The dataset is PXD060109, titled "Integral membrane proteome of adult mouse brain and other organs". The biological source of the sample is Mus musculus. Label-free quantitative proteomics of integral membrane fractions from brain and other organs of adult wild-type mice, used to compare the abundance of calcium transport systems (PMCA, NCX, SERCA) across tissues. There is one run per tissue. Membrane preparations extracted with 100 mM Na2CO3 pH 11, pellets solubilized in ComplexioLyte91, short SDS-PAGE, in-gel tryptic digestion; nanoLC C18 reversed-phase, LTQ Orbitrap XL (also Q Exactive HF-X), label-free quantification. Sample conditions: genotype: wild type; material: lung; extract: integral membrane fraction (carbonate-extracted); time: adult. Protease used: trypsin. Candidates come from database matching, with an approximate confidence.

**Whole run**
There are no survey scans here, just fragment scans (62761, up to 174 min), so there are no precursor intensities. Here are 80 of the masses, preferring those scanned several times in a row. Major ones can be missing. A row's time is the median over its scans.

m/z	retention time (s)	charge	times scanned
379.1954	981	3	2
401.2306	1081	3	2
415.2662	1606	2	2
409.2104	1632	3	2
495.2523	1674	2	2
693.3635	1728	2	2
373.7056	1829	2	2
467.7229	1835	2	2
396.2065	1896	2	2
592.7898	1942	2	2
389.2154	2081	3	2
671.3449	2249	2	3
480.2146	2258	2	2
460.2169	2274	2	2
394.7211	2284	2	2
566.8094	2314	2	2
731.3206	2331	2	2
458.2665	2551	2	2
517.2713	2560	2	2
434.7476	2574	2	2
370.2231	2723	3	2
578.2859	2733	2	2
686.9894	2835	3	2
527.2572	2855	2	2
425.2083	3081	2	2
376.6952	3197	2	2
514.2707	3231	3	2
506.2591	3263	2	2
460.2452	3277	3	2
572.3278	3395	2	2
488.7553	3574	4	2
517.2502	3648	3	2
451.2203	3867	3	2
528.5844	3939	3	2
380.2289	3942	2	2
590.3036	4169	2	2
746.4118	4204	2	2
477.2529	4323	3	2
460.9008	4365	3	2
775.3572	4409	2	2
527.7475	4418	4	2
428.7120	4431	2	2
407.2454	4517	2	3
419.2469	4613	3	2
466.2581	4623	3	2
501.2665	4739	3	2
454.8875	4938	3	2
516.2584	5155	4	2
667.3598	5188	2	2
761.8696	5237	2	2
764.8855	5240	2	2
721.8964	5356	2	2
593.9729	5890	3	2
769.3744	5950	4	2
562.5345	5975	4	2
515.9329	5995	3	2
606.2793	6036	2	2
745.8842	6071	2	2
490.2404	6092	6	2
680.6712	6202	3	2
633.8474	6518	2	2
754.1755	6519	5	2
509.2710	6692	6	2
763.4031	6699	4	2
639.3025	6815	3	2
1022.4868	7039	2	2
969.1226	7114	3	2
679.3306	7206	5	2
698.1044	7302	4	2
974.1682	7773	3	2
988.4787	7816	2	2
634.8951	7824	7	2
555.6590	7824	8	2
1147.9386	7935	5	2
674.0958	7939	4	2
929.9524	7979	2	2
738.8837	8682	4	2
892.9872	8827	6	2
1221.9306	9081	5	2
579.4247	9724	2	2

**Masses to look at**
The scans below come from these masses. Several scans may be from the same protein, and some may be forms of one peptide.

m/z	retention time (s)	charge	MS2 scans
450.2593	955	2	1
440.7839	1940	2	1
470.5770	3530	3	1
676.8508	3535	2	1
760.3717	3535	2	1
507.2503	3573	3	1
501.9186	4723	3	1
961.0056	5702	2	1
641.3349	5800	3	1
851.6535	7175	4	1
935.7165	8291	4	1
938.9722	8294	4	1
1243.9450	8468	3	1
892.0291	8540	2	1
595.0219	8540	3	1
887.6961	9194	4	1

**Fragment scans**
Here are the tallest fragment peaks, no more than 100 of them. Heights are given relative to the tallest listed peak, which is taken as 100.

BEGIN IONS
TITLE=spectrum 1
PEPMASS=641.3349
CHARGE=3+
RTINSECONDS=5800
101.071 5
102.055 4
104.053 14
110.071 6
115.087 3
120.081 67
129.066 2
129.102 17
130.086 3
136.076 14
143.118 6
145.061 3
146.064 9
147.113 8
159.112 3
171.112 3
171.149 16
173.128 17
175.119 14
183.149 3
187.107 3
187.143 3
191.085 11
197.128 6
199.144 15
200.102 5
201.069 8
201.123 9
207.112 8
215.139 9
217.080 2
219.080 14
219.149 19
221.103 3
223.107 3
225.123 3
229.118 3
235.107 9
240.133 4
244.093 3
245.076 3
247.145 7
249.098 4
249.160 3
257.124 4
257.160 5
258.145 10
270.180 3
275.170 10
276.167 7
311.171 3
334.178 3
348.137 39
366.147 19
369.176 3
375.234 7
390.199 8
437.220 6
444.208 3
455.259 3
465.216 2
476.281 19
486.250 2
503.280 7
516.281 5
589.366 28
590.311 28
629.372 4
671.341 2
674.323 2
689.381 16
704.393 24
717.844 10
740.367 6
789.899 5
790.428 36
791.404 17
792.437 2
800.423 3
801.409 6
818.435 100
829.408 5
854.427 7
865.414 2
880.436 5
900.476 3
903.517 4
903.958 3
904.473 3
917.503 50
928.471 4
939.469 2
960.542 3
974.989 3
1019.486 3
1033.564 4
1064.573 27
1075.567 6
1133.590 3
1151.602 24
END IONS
Matched peaks:
F immonium: 120.08
y7: 790.43
y5: 590.31
y1-H2O: 129.10
y6: 689.38
a2: 171.15
b2: 199.14
y2-NH3: 258.15
y2: 275.17
y1: 147.11
y3: 390.20
y4: 503.28
y10: 1075.57
b9-H2O: 829.41
y2-H2O: 257.16
Q immonium: 101.07
y8: 903.52
internal-AQG: 257.12
y1-NH3: 130.09
b3: 270.18
b11: 1019.49
internal-SLDQ: 444.21
internal-AN[+0.9840]G: 244.09
b5: 455.26
y9: 960.54
b7-H2O: 671.34
y4-NH3: 486.25
Best match: VVAQGFSSAN[+0.9840]GITVSLDQK
Confidence: very strong
Other candidates: none
From: Serum paraoxonase/lactonase 3 (Pon3, Q62087)

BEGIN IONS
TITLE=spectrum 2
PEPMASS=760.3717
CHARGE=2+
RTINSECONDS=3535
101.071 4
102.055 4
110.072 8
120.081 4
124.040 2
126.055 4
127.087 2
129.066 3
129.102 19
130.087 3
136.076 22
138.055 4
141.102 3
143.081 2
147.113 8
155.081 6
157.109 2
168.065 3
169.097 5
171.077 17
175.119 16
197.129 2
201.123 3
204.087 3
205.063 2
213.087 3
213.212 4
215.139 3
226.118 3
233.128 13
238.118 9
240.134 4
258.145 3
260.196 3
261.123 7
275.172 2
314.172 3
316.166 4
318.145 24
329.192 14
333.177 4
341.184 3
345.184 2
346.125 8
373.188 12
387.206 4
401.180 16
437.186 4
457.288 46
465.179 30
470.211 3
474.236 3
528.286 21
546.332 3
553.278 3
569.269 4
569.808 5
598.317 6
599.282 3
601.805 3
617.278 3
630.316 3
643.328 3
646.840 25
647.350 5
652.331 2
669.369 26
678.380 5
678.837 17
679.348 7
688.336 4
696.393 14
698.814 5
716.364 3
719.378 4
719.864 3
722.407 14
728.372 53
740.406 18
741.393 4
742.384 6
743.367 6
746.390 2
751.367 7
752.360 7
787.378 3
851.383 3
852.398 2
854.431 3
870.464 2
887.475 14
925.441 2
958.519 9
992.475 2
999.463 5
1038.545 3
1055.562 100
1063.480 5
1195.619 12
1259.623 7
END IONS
Matched peaks:
y10: 1055.56
prec-CH4SO++: 728.37
y4: 457.29
b4: 465.18
y6: 669.37
y13-CH4SO++: 646.84
b3: 318.15
Y immonium: 136.08
y10++: 528.29
y7: 740.41
y13++: 678.84
b4-CH4SO: 401.18
y1: 175.12
y8: 887.48
y3: 329.19
y7-H2O: 722.41
a2: 233.13
y12-CH4SO: 1195.62
y9: 958.52
b2: 261.12
prec-H2O++: 751.37
y12: 1259.62
internal-PG: 155.08
y12-CH4SO++: 598.32
y11-CH4SO++: 569.81
b10-CH4SO: 999.46
internal-PA: 169.10
F immonium: 120.08
b6-CH4SO: 569.27
a4: 437.19
internal-PAF: 316.17
internal-PAFA: 387.21
y12++: 630.32
y10-NH3: 1038.55
internal-PD: 213.09
internal-PDK: 341.18
y11++: 601.81
internal-PGM[+15.9949]PAF: 617.28
b8-CH4SO: 787.38
b8: 851.38
internal-PAFAPD: 599.28
internal-PA-CO: 141.10
internal-PG-CO: 127.09
y1-H2O: 157.11
internal-GM[+15.9949]: 205.06
Best match: YPGM[+15.9949]PAFAPDKPGR
Confidence: very strong
Other candidates: none
From: Serum paraoxonase/lactonase 3 (Pon3, Q62087)

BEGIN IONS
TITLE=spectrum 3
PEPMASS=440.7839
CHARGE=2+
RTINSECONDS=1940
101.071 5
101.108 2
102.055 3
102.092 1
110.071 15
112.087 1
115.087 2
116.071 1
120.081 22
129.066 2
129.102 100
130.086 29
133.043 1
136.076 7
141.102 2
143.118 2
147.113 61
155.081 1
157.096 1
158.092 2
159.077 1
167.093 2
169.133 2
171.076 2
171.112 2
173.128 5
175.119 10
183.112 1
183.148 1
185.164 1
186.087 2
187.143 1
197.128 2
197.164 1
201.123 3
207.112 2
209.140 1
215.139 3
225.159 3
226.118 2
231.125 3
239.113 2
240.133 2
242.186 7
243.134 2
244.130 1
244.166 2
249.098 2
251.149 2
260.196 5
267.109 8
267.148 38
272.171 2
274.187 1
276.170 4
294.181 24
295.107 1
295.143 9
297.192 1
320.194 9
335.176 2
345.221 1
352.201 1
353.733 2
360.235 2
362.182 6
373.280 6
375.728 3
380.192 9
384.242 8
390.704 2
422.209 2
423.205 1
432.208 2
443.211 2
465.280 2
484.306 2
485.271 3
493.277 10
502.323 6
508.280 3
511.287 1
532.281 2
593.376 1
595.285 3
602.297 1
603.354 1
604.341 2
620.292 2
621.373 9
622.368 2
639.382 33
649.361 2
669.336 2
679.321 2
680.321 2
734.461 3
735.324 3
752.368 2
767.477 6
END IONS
Matched peaks:
y1-H2O: 129.10
y1: 147.11
y5: 639.38
y1-NH3: 130.09
H immonium: 110.07
internal-HELL: 493.28
y5++: 320.19
b5: 621.37
internal-HEL: 380.19
y6++: 384.24
b2: 242.19
y6: 767.48
internal-HEL-H2O: 362.18
y3: 373.28
y4: 502.32
y2: 260.20
b6: 734.46
b2-NH3: 225.16
E immonium: 102.06
y6-NH3++: 375.73
K immonium: 101.11
b5-NH3: 604.34
a5: 593.38
Best match: LKHELLK
Confidence: very strong
Other candidates: none
From: Serum paraoxonase/lactonase 3 (Pon3, Q62087) (or a close relative)

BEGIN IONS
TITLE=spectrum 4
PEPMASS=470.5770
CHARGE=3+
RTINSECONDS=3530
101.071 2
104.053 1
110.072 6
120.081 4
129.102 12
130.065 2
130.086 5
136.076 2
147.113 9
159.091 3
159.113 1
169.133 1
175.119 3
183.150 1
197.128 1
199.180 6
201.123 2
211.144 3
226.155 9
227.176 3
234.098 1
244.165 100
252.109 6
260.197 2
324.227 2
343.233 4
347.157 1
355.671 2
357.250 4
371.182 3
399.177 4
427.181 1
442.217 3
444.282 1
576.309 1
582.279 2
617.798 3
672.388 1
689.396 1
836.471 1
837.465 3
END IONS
Matched peaks:
y1-H2O: 129.10
y1: 147.11
H immonium: 110.07
y1-NH3: 130.09
y3: 343.23
W immonium: 159.09
y4: 444.28
y6: 672.39
b6++: 427.18
Best match: KH[+57.0215]DNWDLTPVK
Confidence: very weak
Other candidates: K[+57.0215]HDNWDLTPVK [very weak]
Localization is not certain.
From: Serum paraoxonase/lactonase 3 (Pon3, Q62087), if the peptide is right

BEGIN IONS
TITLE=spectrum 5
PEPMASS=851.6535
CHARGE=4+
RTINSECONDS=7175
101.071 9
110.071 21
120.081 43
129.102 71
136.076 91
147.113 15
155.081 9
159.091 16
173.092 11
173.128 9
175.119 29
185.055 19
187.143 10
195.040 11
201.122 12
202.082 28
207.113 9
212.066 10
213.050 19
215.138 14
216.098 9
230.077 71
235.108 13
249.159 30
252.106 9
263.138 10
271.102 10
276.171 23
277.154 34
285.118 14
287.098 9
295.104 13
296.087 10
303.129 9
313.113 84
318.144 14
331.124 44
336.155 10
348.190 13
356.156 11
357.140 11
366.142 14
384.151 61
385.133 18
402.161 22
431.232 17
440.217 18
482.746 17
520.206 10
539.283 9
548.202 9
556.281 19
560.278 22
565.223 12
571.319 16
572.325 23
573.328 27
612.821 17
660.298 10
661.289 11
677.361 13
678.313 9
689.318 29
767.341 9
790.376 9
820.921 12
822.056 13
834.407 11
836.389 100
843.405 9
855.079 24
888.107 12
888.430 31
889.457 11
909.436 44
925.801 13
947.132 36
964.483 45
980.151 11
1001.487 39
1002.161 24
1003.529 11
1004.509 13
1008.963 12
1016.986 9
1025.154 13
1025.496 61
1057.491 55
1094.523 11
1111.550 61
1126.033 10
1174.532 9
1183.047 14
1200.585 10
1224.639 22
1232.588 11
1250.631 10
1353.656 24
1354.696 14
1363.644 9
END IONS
Matched peaks:
y6: 836.39
Y immonium: 136.08
b3-H2O: 313.11
b2: 230.08
y8: 1111.55
y17-CH4SO++: 1025.50
b4-H2O: 384.15
y17++: 1057.49
y7: 964.48
b3: 331.12
y22+++: 909.44
F immonium: 120.08
y24+++: 1001.49
y23+++: 947.13
internal-YL: 277.15
internal-YL-CO: 249.16
y1: 175.12
y5: 689.32
a2: 202.08
y21+++: 855.08
internal-FK: 276.17
b4: 402.16
y9: 1224.64
y4: 560.28
H immonium: 110.07
y8++: 556.28
b2-NH3: 213.05
b4-NH3: 385.13
internal-YLY: 440.22
y3: 431.23
y7++: 482.75
y9++: 612.82
y19++: 1183.05
y25+++: 1025.15
internal-AYL: 348.19
y20+++: 822.06
internal-AY: 235.11
y13++: 820.92
internal-TV: 201.12
b5: 565.22
y16++: 1008.96
b6-NH3: 661.29
y20++: 1232.59
y8-NH3: 1094.52
internal-TA: 173.09
y18++: 1126.03
y5-H2O++: 336.16
internal-YV: 263.14
b2-H2O: 212.07
y20-CH4SO++: 1200.59
b6-H2O: 660.30
internal-NT: 216.10
Q immonium: 101.07
b6: 678.31
y19-NH3++: 1174.53
b5-NH3: 548.20
internal-TA-H2O: 155.08
y22++: 1363.64
internal-NH: 252.11
internal-AY-CO: 207.11
internal-TV-CO: 173.13
a3: 303.13
internal-YLYV: 539.28
Best match: DNTAYLYVVNHPNM[+15.9949]DSTVEIFKFEEQQR
Confidence: very strong
Other candidates: none
From: Serum paraoxonase/lactonase 3 (Pon3, Q62087)

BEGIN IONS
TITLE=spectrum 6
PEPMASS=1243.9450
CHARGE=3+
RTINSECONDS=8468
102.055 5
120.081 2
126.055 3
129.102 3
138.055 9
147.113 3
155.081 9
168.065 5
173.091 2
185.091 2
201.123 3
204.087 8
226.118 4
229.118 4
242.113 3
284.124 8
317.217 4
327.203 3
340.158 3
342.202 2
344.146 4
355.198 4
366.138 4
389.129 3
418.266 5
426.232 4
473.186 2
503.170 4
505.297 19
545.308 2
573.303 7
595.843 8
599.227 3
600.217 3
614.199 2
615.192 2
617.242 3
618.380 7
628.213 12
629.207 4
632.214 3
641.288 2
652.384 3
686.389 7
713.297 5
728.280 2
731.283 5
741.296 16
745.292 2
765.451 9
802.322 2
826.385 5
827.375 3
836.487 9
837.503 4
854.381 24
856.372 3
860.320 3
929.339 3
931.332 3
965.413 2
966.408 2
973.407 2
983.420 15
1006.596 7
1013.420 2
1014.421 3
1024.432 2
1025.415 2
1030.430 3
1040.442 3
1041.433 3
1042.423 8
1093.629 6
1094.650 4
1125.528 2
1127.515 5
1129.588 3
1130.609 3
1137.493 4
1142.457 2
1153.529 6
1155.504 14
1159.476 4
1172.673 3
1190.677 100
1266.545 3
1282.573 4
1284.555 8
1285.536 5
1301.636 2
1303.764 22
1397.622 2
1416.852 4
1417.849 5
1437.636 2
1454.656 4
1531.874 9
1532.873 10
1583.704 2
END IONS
Matched peaks:
y12: 1190.68
y13: 1303.76
y5: 505.30
internal-PQNC[+47.9847]HL: 741.30
b10: 1155.50
internal-PQNC[+47.9847]H: 628.21
y15 13C: 1532.87
y7: 765.45
y8: 836.49
b2-H2O: 155.08
y15: 1531.87
y12++: 595.84
b3-H2O: 284.12
b9: 1042.42
b11: 1284.56
y6: 618.38
internal-PSGLAF: 573.30
y10: 1006.60
y11: 1093.63
y4: 418.27
a10: 1127.52
E immonium: 102.06
y14 13C: 1417.85
y14: 1416.85
internal-LPSG: 355.20
b10-H2O: 1137.49
internal-PQ: 226.12
internal-PSGLA: 426.23
b13: 1454.66
y3: 317.22
internal-DID: 344.15
internal-DI: 229.12
y4-NH3++: 201.12
b8: 929.34
y22-H2O++: 1129.59
y13++: 652.38
y12-H2O: 1172.67
y1: 147.11
internal-GSED: 389.13
b11-H2O: 1266.55
internal-PSG: 242.11
y1-H2O: 129.10
internal-EDID: 473.19
b2: 173.09
internal-PS: 185.09
b14: 1583.70
internal-IDI: 342.20
b13-NH3: 1437.64
F immonium: 120.08
b6: 641.29
Best match: ATEPQNC[+47.9847]HLIEGLENGSEDIDILPSGLAFISTGLK
Confidence: strong
Other candidates: none
From: Serum paraoxonase/lactonase 3 (Pon3, Q62087)

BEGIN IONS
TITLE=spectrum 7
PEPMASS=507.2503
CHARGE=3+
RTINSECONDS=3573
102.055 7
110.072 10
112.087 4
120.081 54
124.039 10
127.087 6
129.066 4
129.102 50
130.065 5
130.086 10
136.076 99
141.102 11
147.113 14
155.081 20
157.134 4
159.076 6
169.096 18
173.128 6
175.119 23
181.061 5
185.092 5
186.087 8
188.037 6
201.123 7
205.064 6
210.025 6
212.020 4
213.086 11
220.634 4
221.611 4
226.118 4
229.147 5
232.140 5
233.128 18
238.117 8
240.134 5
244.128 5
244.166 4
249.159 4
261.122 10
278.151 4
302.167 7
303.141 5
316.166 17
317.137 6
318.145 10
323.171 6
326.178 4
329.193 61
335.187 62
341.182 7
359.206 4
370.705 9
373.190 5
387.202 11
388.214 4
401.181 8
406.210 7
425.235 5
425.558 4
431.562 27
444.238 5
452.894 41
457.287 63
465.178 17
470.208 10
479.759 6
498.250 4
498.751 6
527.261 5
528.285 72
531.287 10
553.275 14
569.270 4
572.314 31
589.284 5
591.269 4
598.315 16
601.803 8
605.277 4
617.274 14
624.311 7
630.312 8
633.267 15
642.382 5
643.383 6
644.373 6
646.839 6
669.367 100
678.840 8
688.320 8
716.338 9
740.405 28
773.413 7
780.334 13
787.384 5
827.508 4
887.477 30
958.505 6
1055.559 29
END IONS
Same neutral mass as scan 2, in a different charge state. Shared peaks include scan 2's y7, y8, y9, y10, y10++, y11++, y12++ and y13++.
Matched peaks:
y6: 669.37
Y immonium: 136.08
y10++: 528.29
y4: 457.29
y6++: 335.19
y3: 329.19
F immonium: 120.08
y13+++: 452.89
y5: 572.31
y8: 887.48
y10: 1055.56
y7: 740.41
y1: 175.12
internal-PG: 155.08
internal-PA: 169.10
a2: 233.13
internal-PAF: 316.17
b4: 465.18
y12-CH4SO++: 598.32
b6: 633.27
internal-PGM[+15.9949]PAF: 617.27
b7: 780.33
internal-PAFA: 387.20
internal-PD: 213.09
internal-PA-CO: 141.10
b3: 318.15
internal-PGM[+15.9949]PA: 470.21
b2: 261.12
b7-CH4SO: 716.34
y7++: 370.71
y11++: 601.80
y13++: 678.84
y12++: 630.31
b4-CH4SO: 401.18
internal-PDK: 341.18
y9++: 479.76
internal-PG-CO: 127.09
y9: 958.51
internal-GM[+15.9949]: 205.06
y13-CH4SO++: 646.84
y4++: 229.15
y2: 232.14
y8++: 444.24
internal-DK: 244.13
internal-PD-CO: 185.09
b6-CH4SO: 569.27
a6: 605.28
y5-NH3++: 278.15
y4-NH3++: 220.63
R-NH3 immonium: 112.09
y6-H2O++: 326.18
Best match: YPGM[+15.9949]PAFAPDKPGR
Confidence: very strong
Other candidates: none
From: Serum paraoxonase/lactonase 3 (Pon3, Q62087)

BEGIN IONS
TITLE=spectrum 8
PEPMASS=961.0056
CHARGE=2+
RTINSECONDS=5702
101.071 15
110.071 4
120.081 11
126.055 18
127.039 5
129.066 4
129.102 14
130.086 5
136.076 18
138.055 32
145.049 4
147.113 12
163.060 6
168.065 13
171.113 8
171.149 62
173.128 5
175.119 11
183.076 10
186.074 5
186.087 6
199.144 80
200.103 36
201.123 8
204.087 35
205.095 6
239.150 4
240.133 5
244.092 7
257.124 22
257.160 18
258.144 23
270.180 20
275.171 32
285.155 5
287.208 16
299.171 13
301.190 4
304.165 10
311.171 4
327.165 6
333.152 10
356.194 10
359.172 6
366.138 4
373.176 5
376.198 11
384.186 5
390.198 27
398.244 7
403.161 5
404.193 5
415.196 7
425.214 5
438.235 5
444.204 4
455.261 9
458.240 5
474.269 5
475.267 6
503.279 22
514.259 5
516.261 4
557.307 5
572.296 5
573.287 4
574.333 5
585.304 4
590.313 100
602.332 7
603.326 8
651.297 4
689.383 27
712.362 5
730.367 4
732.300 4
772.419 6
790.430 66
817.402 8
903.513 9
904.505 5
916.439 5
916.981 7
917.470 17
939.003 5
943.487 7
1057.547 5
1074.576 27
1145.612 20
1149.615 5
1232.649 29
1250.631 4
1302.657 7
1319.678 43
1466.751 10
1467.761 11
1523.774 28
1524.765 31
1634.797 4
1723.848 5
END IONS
Relative to scan 1, this peptide measures about 0.99 Da lighter. The peaks in common include scan 1's y1, y2, y3, y4, y5, y6, y7 and y8. Shifted by that mass: scan 1's y10 to 1074.58.
Matched peaks:
y5: 590.31
b2: 199.14
y7: 790.43
a2: 171.15
y13: 1319.68
internal-AQ: 200.10
y2: 275.17
y15 13C: 1524.77
y15: 1523.77
y6: 689.38
y3: 390.20
y10: 1074.58
y2-NH3: 258.14
internal-AQG: 257.12
y4: 503.28
y11: 1145.61
b3: 270.18
y2-H2O: 257.16
Q immonium: 101.07
y1-H2O: 129.10
internal-VAQ: 299.17
y1: 147.11
y14 13C: 1467.76
F immonium: 120.08
y14: 1466.75
internal-VAQG: 356.19
y8: 903.51
b5: 455.26
internal-TV: 201.12
internal-VA: 171.11
y13-NH3: 1302.66
b6: 602.33
internal-DQ: 244.09
b4: 398.24
internal-QG: 186.09
internal-GF: 205.10
y7-H2O: 772.42
internal-TV-CO: 173.13
internal-NGI: 285.16
y1-NH3: 130.09
internal-AQGF: 404.19
a6: 574.33
y10-NH3: 1057.55
y3-NH3: 373.18
b5-NH3: 438.24
y16-NH3: 1634.80
b6-NH3: 585.30
y5-NH3: 573.29
Best match: VVAQGFSSANGITVSLDQK
Confidence: very strong
Other candidates: none
From: Serum paraoxonase/lactonase 3 (Pon3, Q62087)

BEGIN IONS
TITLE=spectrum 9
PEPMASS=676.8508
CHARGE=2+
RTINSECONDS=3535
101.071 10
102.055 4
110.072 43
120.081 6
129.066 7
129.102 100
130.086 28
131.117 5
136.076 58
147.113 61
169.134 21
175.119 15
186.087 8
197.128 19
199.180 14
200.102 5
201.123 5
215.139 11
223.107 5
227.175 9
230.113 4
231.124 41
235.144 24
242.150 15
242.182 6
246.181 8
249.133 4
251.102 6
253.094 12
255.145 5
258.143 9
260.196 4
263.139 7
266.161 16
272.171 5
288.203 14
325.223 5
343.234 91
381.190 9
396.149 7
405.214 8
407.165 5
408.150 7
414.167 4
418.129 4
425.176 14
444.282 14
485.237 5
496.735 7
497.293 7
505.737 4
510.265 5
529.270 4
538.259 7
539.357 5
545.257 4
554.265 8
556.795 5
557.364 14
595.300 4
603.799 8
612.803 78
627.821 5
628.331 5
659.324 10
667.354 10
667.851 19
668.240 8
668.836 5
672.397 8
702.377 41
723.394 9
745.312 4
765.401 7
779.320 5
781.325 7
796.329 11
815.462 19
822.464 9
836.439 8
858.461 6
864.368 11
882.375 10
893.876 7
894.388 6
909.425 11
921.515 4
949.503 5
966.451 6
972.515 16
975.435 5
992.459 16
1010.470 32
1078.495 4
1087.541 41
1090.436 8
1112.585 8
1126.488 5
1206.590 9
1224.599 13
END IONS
Matched peaks:
y1-H2O: 129.10
y3: 343.23
y10++: 612.80
y1: 147.11
H immonium: 110.07
y9: 1087.54
b8: 1010.47
y1-NH3: 130.09
internal-PV-CO: 169.13
prec-H2O++: 667.85
internal-PV: 197.13
b8-H2O: 992.46
b2: 266.16
y8: 972.52
y4: 444.28
y5: 557.36
y10: 1224.60
internal-HD: 253.09
internal-LT: 215.14
b7: 909.43
b3: 381.19
b10: 1206.59
b10++: 603.80
y2: 246.18
b9++: 554.27
y6: 672.40
b8-H2O++: 496.74
y3-H2O: 325.22
y5-H2O: 539.36
b9-H2O++: 545.26
b8++: 505.74
b2-NH3: 249.13
Best match: KHDNWDLTPVK
Confidence: very strong
Other candidates: none
From: Serum paraoxonase/lactonase 3 (Pon3, Q62087)

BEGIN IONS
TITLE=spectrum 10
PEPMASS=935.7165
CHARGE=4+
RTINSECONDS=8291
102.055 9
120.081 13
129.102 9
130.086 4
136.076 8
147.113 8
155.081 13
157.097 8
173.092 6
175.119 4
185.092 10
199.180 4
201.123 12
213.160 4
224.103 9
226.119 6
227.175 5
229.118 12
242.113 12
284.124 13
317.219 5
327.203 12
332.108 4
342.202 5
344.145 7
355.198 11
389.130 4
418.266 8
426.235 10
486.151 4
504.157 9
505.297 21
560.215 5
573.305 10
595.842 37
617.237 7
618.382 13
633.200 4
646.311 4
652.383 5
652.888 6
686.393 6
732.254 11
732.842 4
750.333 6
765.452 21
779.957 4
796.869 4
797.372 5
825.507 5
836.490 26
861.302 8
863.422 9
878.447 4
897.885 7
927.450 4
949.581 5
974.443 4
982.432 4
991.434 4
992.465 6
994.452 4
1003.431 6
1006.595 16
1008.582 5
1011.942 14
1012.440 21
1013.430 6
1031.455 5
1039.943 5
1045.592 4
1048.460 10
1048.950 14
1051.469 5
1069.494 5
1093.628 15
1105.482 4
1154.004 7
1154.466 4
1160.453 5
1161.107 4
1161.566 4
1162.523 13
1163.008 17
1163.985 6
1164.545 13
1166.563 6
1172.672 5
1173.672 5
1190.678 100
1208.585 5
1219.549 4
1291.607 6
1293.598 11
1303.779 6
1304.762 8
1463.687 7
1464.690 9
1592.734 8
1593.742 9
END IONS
Relative to scan 6, the neutral mass is about 10.02 Da heavier. Shared peaks include scan 6's y7, y8, y10, y11, y12, y12++, y13 and y13++.
Matched peaks:
y12: 1190.68
y12++: 595.84
y8: 836.49
y5: 505.30
y7: 765.45
y10: 1006.60
y11: 1093.63
b10: 1164.55
y6: 618.38
b3-H2O: 284.12
b2-H2O: 155.08
F immonium: 120.08
y4-NH3++: 201.12
internal-PSG: 242.11
internal-DI: 229.12
internal-LPSG: 355.20
b11: 1293.60
internal-PS: 185.09
internal-PSGLAF: 573.31
b19++: 1048.46
internal-PSGLA: 426.24
internal-PSG-H2O: 224.10
y1-H2O: 129.10
E immonium: 102.06
b13 13C: 1464.69
b14 13C: 1593.74
internal-PS-CO: 157.10
b14: 1592.73
y4: 418.27
y1: 147.11
b21-NH3++: 1154.00
b13: 1463.69
internal-DID: 344.15
internal-PQ: 226.12
y13: 1303.78
internal-PQNC[+57.0215]HL: 750.33
b2: 173.09
y13++ 13C: 652.89
b9: 1051.47
y3: 317.22
y13++: 652.38
y12-H2O 13C: 1173.67
y12-H2O: 1172.67
b19-NH3++: 1039.94
y9: 949.58
b14++ 13C: 797.37
internal-IDI: 342.20
internal-LI: 227.18
b14++: 796.87
internal-SED: 332.11
y1-NH3: 130.09
internal-LI-CO: 199.18
internal-EN[+0.9840]GS: 389.13
b18-NH3++: 982.43
Best match: ATEPQNC[+57.0215]HLIEGLEN[+0.9840]GSEDIDILPSGLAFISTGLK
Confidence: moderate
Other candidates: ATEPQNC[+57.0215]HLIEGLENGSEDIDILPSGLAFISTGLK isolated at M+1 [very weak]
The extra dalton could be deamidation or an isotope peak.
From: Serum paraoxonase/lactonase 3 (Pon3, Q62087), if the peptide is right

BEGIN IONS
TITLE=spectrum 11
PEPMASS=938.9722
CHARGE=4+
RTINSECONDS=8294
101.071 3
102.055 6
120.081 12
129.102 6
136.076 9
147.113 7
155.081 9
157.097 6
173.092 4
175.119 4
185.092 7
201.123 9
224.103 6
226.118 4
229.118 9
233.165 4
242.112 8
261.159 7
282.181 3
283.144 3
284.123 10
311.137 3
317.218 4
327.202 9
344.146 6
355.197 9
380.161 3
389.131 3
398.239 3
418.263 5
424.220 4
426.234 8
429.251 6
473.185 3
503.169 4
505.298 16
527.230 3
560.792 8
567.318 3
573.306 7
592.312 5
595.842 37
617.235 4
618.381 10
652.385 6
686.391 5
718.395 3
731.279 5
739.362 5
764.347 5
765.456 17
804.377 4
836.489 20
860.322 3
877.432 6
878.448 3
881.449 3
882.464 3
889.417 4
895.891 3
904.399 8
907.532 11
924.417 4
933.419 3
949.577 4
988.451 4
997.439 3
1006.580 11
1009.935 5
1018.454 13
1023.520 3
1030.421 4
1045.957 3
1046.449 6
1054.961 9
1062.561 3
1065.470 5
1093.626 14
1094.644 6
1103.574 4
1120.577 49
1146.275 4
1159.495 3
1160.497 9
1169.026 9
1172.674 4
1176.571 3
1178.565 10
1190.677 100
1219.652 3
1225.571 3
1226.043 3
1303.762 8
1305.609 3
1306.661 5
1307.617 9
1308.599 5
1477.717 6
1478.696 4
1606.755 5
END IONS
Matched peaks:
y12: 1190.68
y12++: 595.84
y8: 836.49
y7: 765.46
y5: 505.30
y11: 1093.63
F immonium: 120.08
y10: 1006.58
b10: 1178.57
y6: 618.38
b19++: 1054.96
b11: 1307.62
internal-LPSG: 355.20
b21++: 1169.03
b21-NH3++: 1160.50
internal-DI: 229.12
y4-NH3++: 201.12
b2-H2O: 155.08
y13: 1303.76
internal-PSGLA: 426.23
internal-PSG: 242.11
internal-PSGLAF: 573.31
internal-PS: 185.09
internal-FI: 261.16
y1: 147.11
internal-PSG-H2O: 224.10
internal-PS-CO: 157.10
y1-H2O: 129.10
b13: 1477.72
b19-NH3++: 1046.45
internal-DID: 344.15
y13++: 652.39
E immonium: 102.06
b13++: 739.36
y4: 418.26
b14: 1606.76
b9: 1065.47
internal-PQ: 226.12
y12-H2O: 1172.67
b16++: 889.42
b18-H2O++: 988.45
b17-NH3++: 924.42
internal-FI-CO: 233.17
y3: 317.22
b2: 173.09
y9: 949.58
b22++: 1225.57
Q immonium: 101.07
b19-H2O++: 1045.96
internal-GSED: 389.13
internal-EDID: 473.19
b18++: 997.44
Best match: ATE[+14.0157]PQNC[+57.0215]HLIEGLENGSEDIDILPSGLAFISTGLK
Confidence: weak
Other candidates: none
From: Serum paraoxonase/lactonase 3 (Pon3, Q62087), if the peptide is right

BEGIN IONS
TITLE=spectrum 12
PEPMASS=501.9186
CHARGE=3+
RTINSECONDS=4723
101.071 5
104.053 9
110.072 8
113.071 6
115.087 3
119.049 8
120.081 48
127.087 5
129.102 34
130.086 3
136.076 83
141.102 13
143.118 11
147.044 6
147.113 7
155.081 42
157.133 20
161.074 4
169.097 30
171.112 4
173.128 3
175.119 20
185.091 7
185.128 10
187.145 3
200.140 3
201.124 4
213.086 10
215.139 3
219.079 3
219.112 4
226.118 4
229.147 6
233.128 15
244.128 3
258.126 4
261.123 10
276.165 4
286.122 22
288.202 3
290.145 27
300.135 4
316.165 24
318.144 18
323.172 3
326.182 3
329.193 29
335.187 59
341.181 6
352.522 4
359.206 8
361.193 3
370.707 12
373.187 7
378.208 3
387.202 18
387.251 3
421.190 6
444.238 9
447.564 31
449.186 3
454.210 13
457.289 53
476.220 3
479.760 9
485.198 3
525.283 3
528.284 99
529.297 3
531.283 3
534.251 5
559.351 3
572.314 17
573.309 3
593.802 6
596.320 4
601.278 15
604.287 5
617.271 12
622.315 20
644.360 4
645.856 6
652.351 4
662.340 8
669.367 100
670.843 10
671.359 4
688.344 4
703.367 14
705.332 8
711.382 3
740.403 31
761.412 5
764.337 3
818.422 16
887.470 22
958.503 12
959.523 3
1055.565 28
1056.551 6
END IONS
Against scan 2, the neutral mass is about 15.99 Da lighter. The peaks in common include that scan's y3, y4, y6, y7, y8, y9, y10 and y10++. Shifted by that mass, divided by the ion's charge: that scan's b4 to 449.19, y11++ to 593.80, y12++ to 622.32, y13++ to 670.84.
Matched peaks:
y6: 669.37
y10++: 528.28
Y immonium: 136.08
y6++: 335.19
y4: 457.29
F immonium: 120.08
internal-PG: 155.08
y13+++: 447.56
y7: 740.40
internal-PA: 169.10
y3: 329.19
y10: 1055.57
a3: 290.15
internal-PAF: 316.17
y8: 887.47
internal-PGM: 286.12
y1: 175.12
y12++: 622.32
b3: 318.14
internal-PAFA: 387.20
y5: 572.31
internal-PGMPAF: 601.28
a2: 233.13
internal-PGMPA: 454.21
internal-PA-CO: 141.10
y9: 958.50
y7++: 370.71
b6: 617.27
b2: 261.12
y13++: 670.84
internal-PD: 213.09
y9++: 479.76
M immonium: 104.05
y8++: 444.24
internal-PD-CO: 185.09
internal-PDK: 341.18
a4: 421.19
y11++: 593.80
y4++: 229.15
internal-PG-CO: 127.09
internal-AF: 219.11
b3-H2O: 300.14
internal-DK: 244.13
b4: 449.19
b7: 764.34
y6-H2O++: 326.18
Best match: YPGMPAFAPDKPGR
Confidence: very strong
Other candidates: none
From: Serum paraoxonase/lactonase 3 (Pon3, Q62087)

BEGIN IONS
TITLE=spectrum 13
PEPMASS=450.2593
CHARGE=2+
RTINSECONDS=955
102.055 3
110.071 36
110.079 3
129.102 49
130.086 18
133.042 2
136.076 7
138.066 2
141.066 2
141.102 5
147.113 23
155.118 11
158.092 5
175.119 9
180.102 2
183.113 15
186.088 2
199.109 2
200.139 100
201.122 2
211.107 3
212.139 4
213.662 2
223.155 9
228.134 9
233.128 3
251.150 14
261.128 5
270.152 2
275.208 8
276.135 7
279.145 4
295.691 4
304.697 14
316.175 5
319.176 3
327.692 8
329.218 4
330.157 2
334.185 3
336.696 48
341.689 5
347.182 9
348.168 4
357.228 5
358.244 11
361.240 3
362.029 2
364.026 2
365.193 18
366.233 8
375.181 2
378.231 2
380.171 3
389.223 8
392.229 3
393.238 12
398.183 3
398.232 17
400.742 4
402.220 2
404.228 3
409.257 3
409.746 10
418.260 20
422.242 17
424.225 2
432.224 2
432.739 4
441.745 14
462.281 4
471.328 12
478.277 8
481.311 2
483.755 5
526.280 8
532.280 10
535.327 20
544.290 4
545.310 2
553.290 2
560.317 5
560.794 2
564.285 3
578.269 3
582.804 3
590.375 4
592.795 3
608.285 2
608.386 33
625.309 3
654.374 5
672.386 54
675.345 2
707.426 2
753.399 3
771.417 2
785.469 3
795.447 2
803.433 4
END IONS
Matched peaks:
a2: 200.14
y5: 672.39
y1-H2O: 129.10
y5++: 336.70
H immonium: 110.07
y5-CH4SO: 608.39
y1: 147.11
prec-CH4SO++: 418.26
y4: 535.33
b3: 365.19
y1-NH3: 130.09
y3: 422.24
y5-CH4SO++: 304.70
internal-IH: 251.15
prec-NH3++: 441.75
y6++: 393.24
y4-CH4SO: 471.33
y3-CH4SO: 358.24
internal-IH-CO: 223.16
b3-H2O: 347.18
b2: 228.13
internal-IM[+15.9949]K: 389.22
b4: 478.28
internal-HIM[+15.9949]K: 526.28
y2: 275.21
internal-M[+15.9949]K: 276.14
internal-IM[+15.9949]: 261.13
b3-NH3: 348.17
internal-HIM[+15.9949]: 398.18
y6-CH4SO++: 361.24
b2-NH3: 211.11
b6: 753.40
b5: 625.31
y6: 785.47
b5-NH3: 608.29
Best match: NIHIM[+15.9949]KK
Confidence: very strong
Other candidates: none
From: Serum paraoxonase/lactonase 3 (Pon3, Q62087)

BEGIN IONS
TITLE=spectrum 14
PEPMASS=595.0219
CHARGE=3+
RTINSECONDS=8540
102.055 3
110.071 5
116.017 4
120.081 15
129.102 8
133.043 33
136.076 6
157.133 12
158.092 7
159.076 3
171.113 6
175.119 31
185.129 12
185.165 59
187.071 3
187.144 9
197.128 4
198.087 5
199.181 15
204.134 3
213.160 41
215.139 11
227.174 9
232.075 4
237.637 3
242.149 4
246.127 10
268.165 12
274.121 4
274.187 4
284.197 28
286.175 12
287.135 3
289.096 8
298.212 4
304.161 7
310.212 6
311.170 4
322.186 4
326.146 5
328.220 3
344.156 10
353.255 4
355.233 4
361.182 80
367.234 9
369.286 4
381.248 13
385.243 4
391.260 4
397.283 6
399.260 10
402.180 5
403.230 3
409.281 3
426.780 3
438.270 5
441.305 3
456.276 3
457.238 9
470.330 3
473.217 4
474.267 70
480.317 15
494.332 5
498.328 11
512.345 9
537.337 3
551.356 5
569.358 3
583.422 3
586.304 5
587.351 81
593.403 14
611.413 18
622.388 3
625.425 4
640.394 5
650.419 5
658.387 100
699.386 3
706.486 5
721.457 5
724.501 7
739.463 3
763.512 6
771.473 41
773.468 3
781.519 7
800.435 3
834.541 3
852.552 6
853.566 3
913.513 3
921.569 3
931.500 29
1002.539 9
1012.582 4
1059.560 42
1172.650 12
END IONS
Matched peaks:
y6: 658.39
y5: 587.35
y3: 361.18
y4: 474.27
a2: 185.17
y10: 1059.56
y7: 771.47
b2: 213.16
C(cam) immonium: 133.04
y1: 175.12
y8: 931.50
b3: 284.20
b6: 611.41
internal-LL-CO: 199.18
b5-H2O: 480.32
b6-H2O: 593.40
internal-AL: 185.13
internal-AL-CO: 157.13
internal-ALT-H2O: 268.17
y11: 1172.65
internal-ALT: 286.18
internal-LT: 215.14
b5: 498.33
internal-ALTL: 399.26
y3-NH3: 344.16
internal-C[+57.0215]L-CO: 246.13
internal-LL: 227.17
internal-LT-CO: 187.14
y9: 1002.54
y4-NH3: 457.24
internal-GAC[+57.0215]: 289.10
b8: 781.52
b7: 724.50
y2: 304.16
y1-NH3: 158.09
internal-LTL-H2O: 310.21
b4: 397.28
b9: 852.55
b8-H2O: 763.51
internal-VA: 171.11
internal-LGAC[+57.0215]: 402.18
b7-H2O: 706.49
internal-LT-H2O: 197.13
b10: 1012.58
internal-LAL: 298.21
internal-C[+57.0215]L: 274.12
internal-LGA: 242.15
internal-VALT: 385.24
internal-AC[+57.0215]: 232.08
internal-LLGA: 355.23
a4: 369.29
b9-H2O: 834.54
internal-LTLL: 441.31
internal-LTL: 328.22
a5: 470.33
E immonium: 102.06
y4++: 237.64
y2-NH3: 287.14
internal-GE: 187.07
internal-GE-CO: 159.08
Best match: LVALTLLGAC[+57.0215]LALIGER
Confidence: very strong
Other candidates: none
From: Serum paraoxonase/lactonase 3 (Pon3, Q62087)

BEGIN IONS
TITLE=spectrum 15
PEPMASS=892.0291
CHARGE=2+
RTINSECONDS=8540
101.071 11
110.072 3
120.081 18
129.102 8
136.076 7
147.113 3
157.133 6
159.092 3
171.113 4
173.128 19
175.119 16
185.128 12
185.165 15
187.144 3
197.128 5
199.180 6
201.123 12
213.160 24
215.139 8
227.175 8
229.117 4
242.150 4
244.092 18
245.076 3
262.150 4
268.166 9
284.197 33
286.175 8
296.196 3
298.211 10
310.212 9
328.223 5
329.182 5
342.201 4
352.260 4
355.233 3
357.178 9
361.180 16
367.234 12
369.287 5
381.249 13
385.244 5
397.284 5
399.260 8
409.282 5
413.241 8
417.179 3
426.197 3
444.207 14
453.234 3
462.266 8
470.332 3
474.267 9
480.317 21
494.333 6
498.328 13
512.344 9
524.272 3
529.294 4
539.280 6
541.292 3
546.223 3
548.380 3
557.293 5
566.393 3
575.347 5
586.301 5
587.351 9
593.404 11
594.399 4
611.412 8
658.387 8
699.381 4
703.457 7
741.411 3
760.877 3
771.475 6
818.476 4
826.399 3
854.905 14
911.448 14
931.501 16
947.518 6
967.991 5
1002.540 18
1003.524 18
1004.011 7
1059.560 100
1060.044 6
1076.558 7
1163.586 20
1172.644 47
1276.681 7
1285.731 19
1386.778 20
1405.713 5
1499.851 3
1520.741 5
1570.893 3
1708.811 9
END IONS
The same neutral mass as scan 14, at another charge and at about the same time. Recurring here: that scan's y4, y5, y6, y7, y8, y9, y10 and y11.
Matched peaks:
y10: 1059.56
y11: 1172.64
b3: 284.20
b2: 213.16
b5-H2O: 480.32
y13: 1386.78
y12: 1285.73
y9: 1002.54
y8: 931.50
y3: 361.18
y1: 175.12
a2: 185.17
b5: 498.33
internal-AL: 185.13
b6-H2O: 593.40
internal-LAL: 298.21
y4: 474.27
internal-LTL-H2O: 310.21
internal-ALT-H2O: 268.17
y5: 587.35
y6: 658.39
internal-ALT: 286.18
internal-ALTL: 399.26
internal-LIGE: 413.24
b6: 611.41
internal-LL: 227.18
internal-LT: 215.14
y7: 771.48
internal-AL-CO: 157.13
internal-LL-CO: 199.18
internal-VALT: 385.24
b4: 397.28
internal-LTL: 328.22
a4: 369.29
internal-LT-H2O: 197.13
internal-LGA: 242.15
internal-VA: 171.11
y14: 1499.85
y15: 1570.89
internal-LT-CO: 187.14
internal-LLGA: 355.23
a5: 470.33
Best match: LVALTLLGAC[+57.0215]LALIGER
Confidence: very strong
Other candidates: none
From: Serum paraoxonase/lactonase 3 (Pon3, Q62087)

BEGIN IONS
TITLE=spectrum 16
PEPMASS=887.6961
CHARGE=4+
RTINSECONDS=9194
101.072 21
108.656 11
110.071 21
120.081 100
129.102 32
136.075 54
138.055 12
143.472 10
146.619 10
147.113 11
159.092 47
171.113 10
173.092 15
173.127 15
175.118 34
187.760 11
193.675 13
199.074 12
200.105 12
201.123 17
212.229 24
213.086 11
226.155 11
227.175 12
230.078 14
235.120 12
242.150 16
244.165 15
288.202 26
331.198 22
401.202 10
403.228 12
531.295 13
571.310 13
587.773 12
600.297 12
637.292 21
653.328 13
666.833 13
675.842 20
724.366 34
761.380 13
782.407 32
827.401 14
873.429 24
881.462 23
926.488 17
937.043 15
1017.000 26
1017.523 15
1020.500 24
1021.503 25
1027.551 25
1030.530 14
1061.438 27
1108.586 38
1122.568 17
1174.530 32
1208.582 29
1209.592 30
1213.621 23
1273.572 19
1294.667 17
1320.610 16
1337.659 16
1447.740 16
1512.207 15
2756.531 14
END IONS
Matched peaks:
F immonium: 120.08
Y immonium: 136.08
W immonium: 159.09
y12++: 724.37
y1-H2O: 129.10
b9: 1174.53
b8: 1061.44
y9: 1027.55
y10: 1213.62
y3: 331.20
H immonium: 110.07
b10++: 637.29
y11++: 675.84
b10: 1273.57
y8: 926.49
y12: 1447.74
y2: 244.17
y11-H2O++: 666.83
b9++: 587.77
y1: 147.11
y2-H2O: 226.16
Best match: DHYFTSYFLVLLEMILDPHWTSVVFYSPK
Confidence: strong
Other candidates: none
From: Serum paraoxonase/lactonase 3 (Pon3, Q62087)

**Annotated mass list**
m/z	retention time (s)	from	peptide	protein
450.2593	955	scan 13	NIHIM[+15.9949]KK	Pon3
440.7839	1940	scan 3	LKHELLK	Pon3 (or a close relative)
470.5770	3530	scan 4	KH[+57.0215]DNWDLTPVK (only a guess)	Pon3, if the peptide is right
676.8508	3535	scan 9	KHDNWDLTPVK	Pon3
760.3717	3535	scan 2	YPGM[+15.9949]PAFAPDKPGR	Pon3
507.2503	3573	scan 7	YPGM[+15.9949]PAFAPDKPGR	Pon3
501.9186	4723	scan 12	YPGMPAFAPDKPGR	Pon3
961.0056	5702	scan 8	VVAQGFSSANGITVSLDQK	Pon3
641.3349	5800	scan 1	VVAQGFSSAN[+0.9840]GITVSLDQK	Pon3
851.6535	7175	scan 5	DNTAYLYVVNHPNM[+15.9949]DSTVEIFKFEEQQR	Pon3
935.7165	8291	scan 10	ATEPQNC[+57.0215]HLIEGLEN[+0.9840]GSEDIDILPSGLAFISTGLK (uncertain)	Pon3, if the peptide is right
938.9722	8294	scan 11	ATE[+14.0157]PQNC[+57.0215]HLIEGLENGSEDIDILPSGLAFISTGLK (only a guess)	Pon3, if the peptide is right
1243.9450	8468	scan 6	ATEPQNC[+47.9847]HLIEGLENGSEDIDILPSGLAFISTGLK	Pon3
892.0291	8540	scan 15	LVALTLLGAC[+57.0215]LALIGER	Pon3
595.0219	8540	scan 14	LVALTLLGAC[+57.0215]LALIGER	Pon3
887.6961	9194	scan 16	DHYFTSYFLVLLEMILDPHWTSVVFYSPK	Pon3

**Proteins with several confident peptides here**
- Scans 1, 2, 3, 5, 6, 7, 8, 9, 12, 13, 14, 15 and 16: 9 peptides of Serum paraoxonase/lactonase 3 (Pon3, Q62087). These scans cover residues 4-20, 36-84, 123-150, 158-164, 182-210, 214-232 and 243-259 of its 354 residues. 1 of the peptides could also come from a close relative. Scans 4, 10 and 11 may belong here too.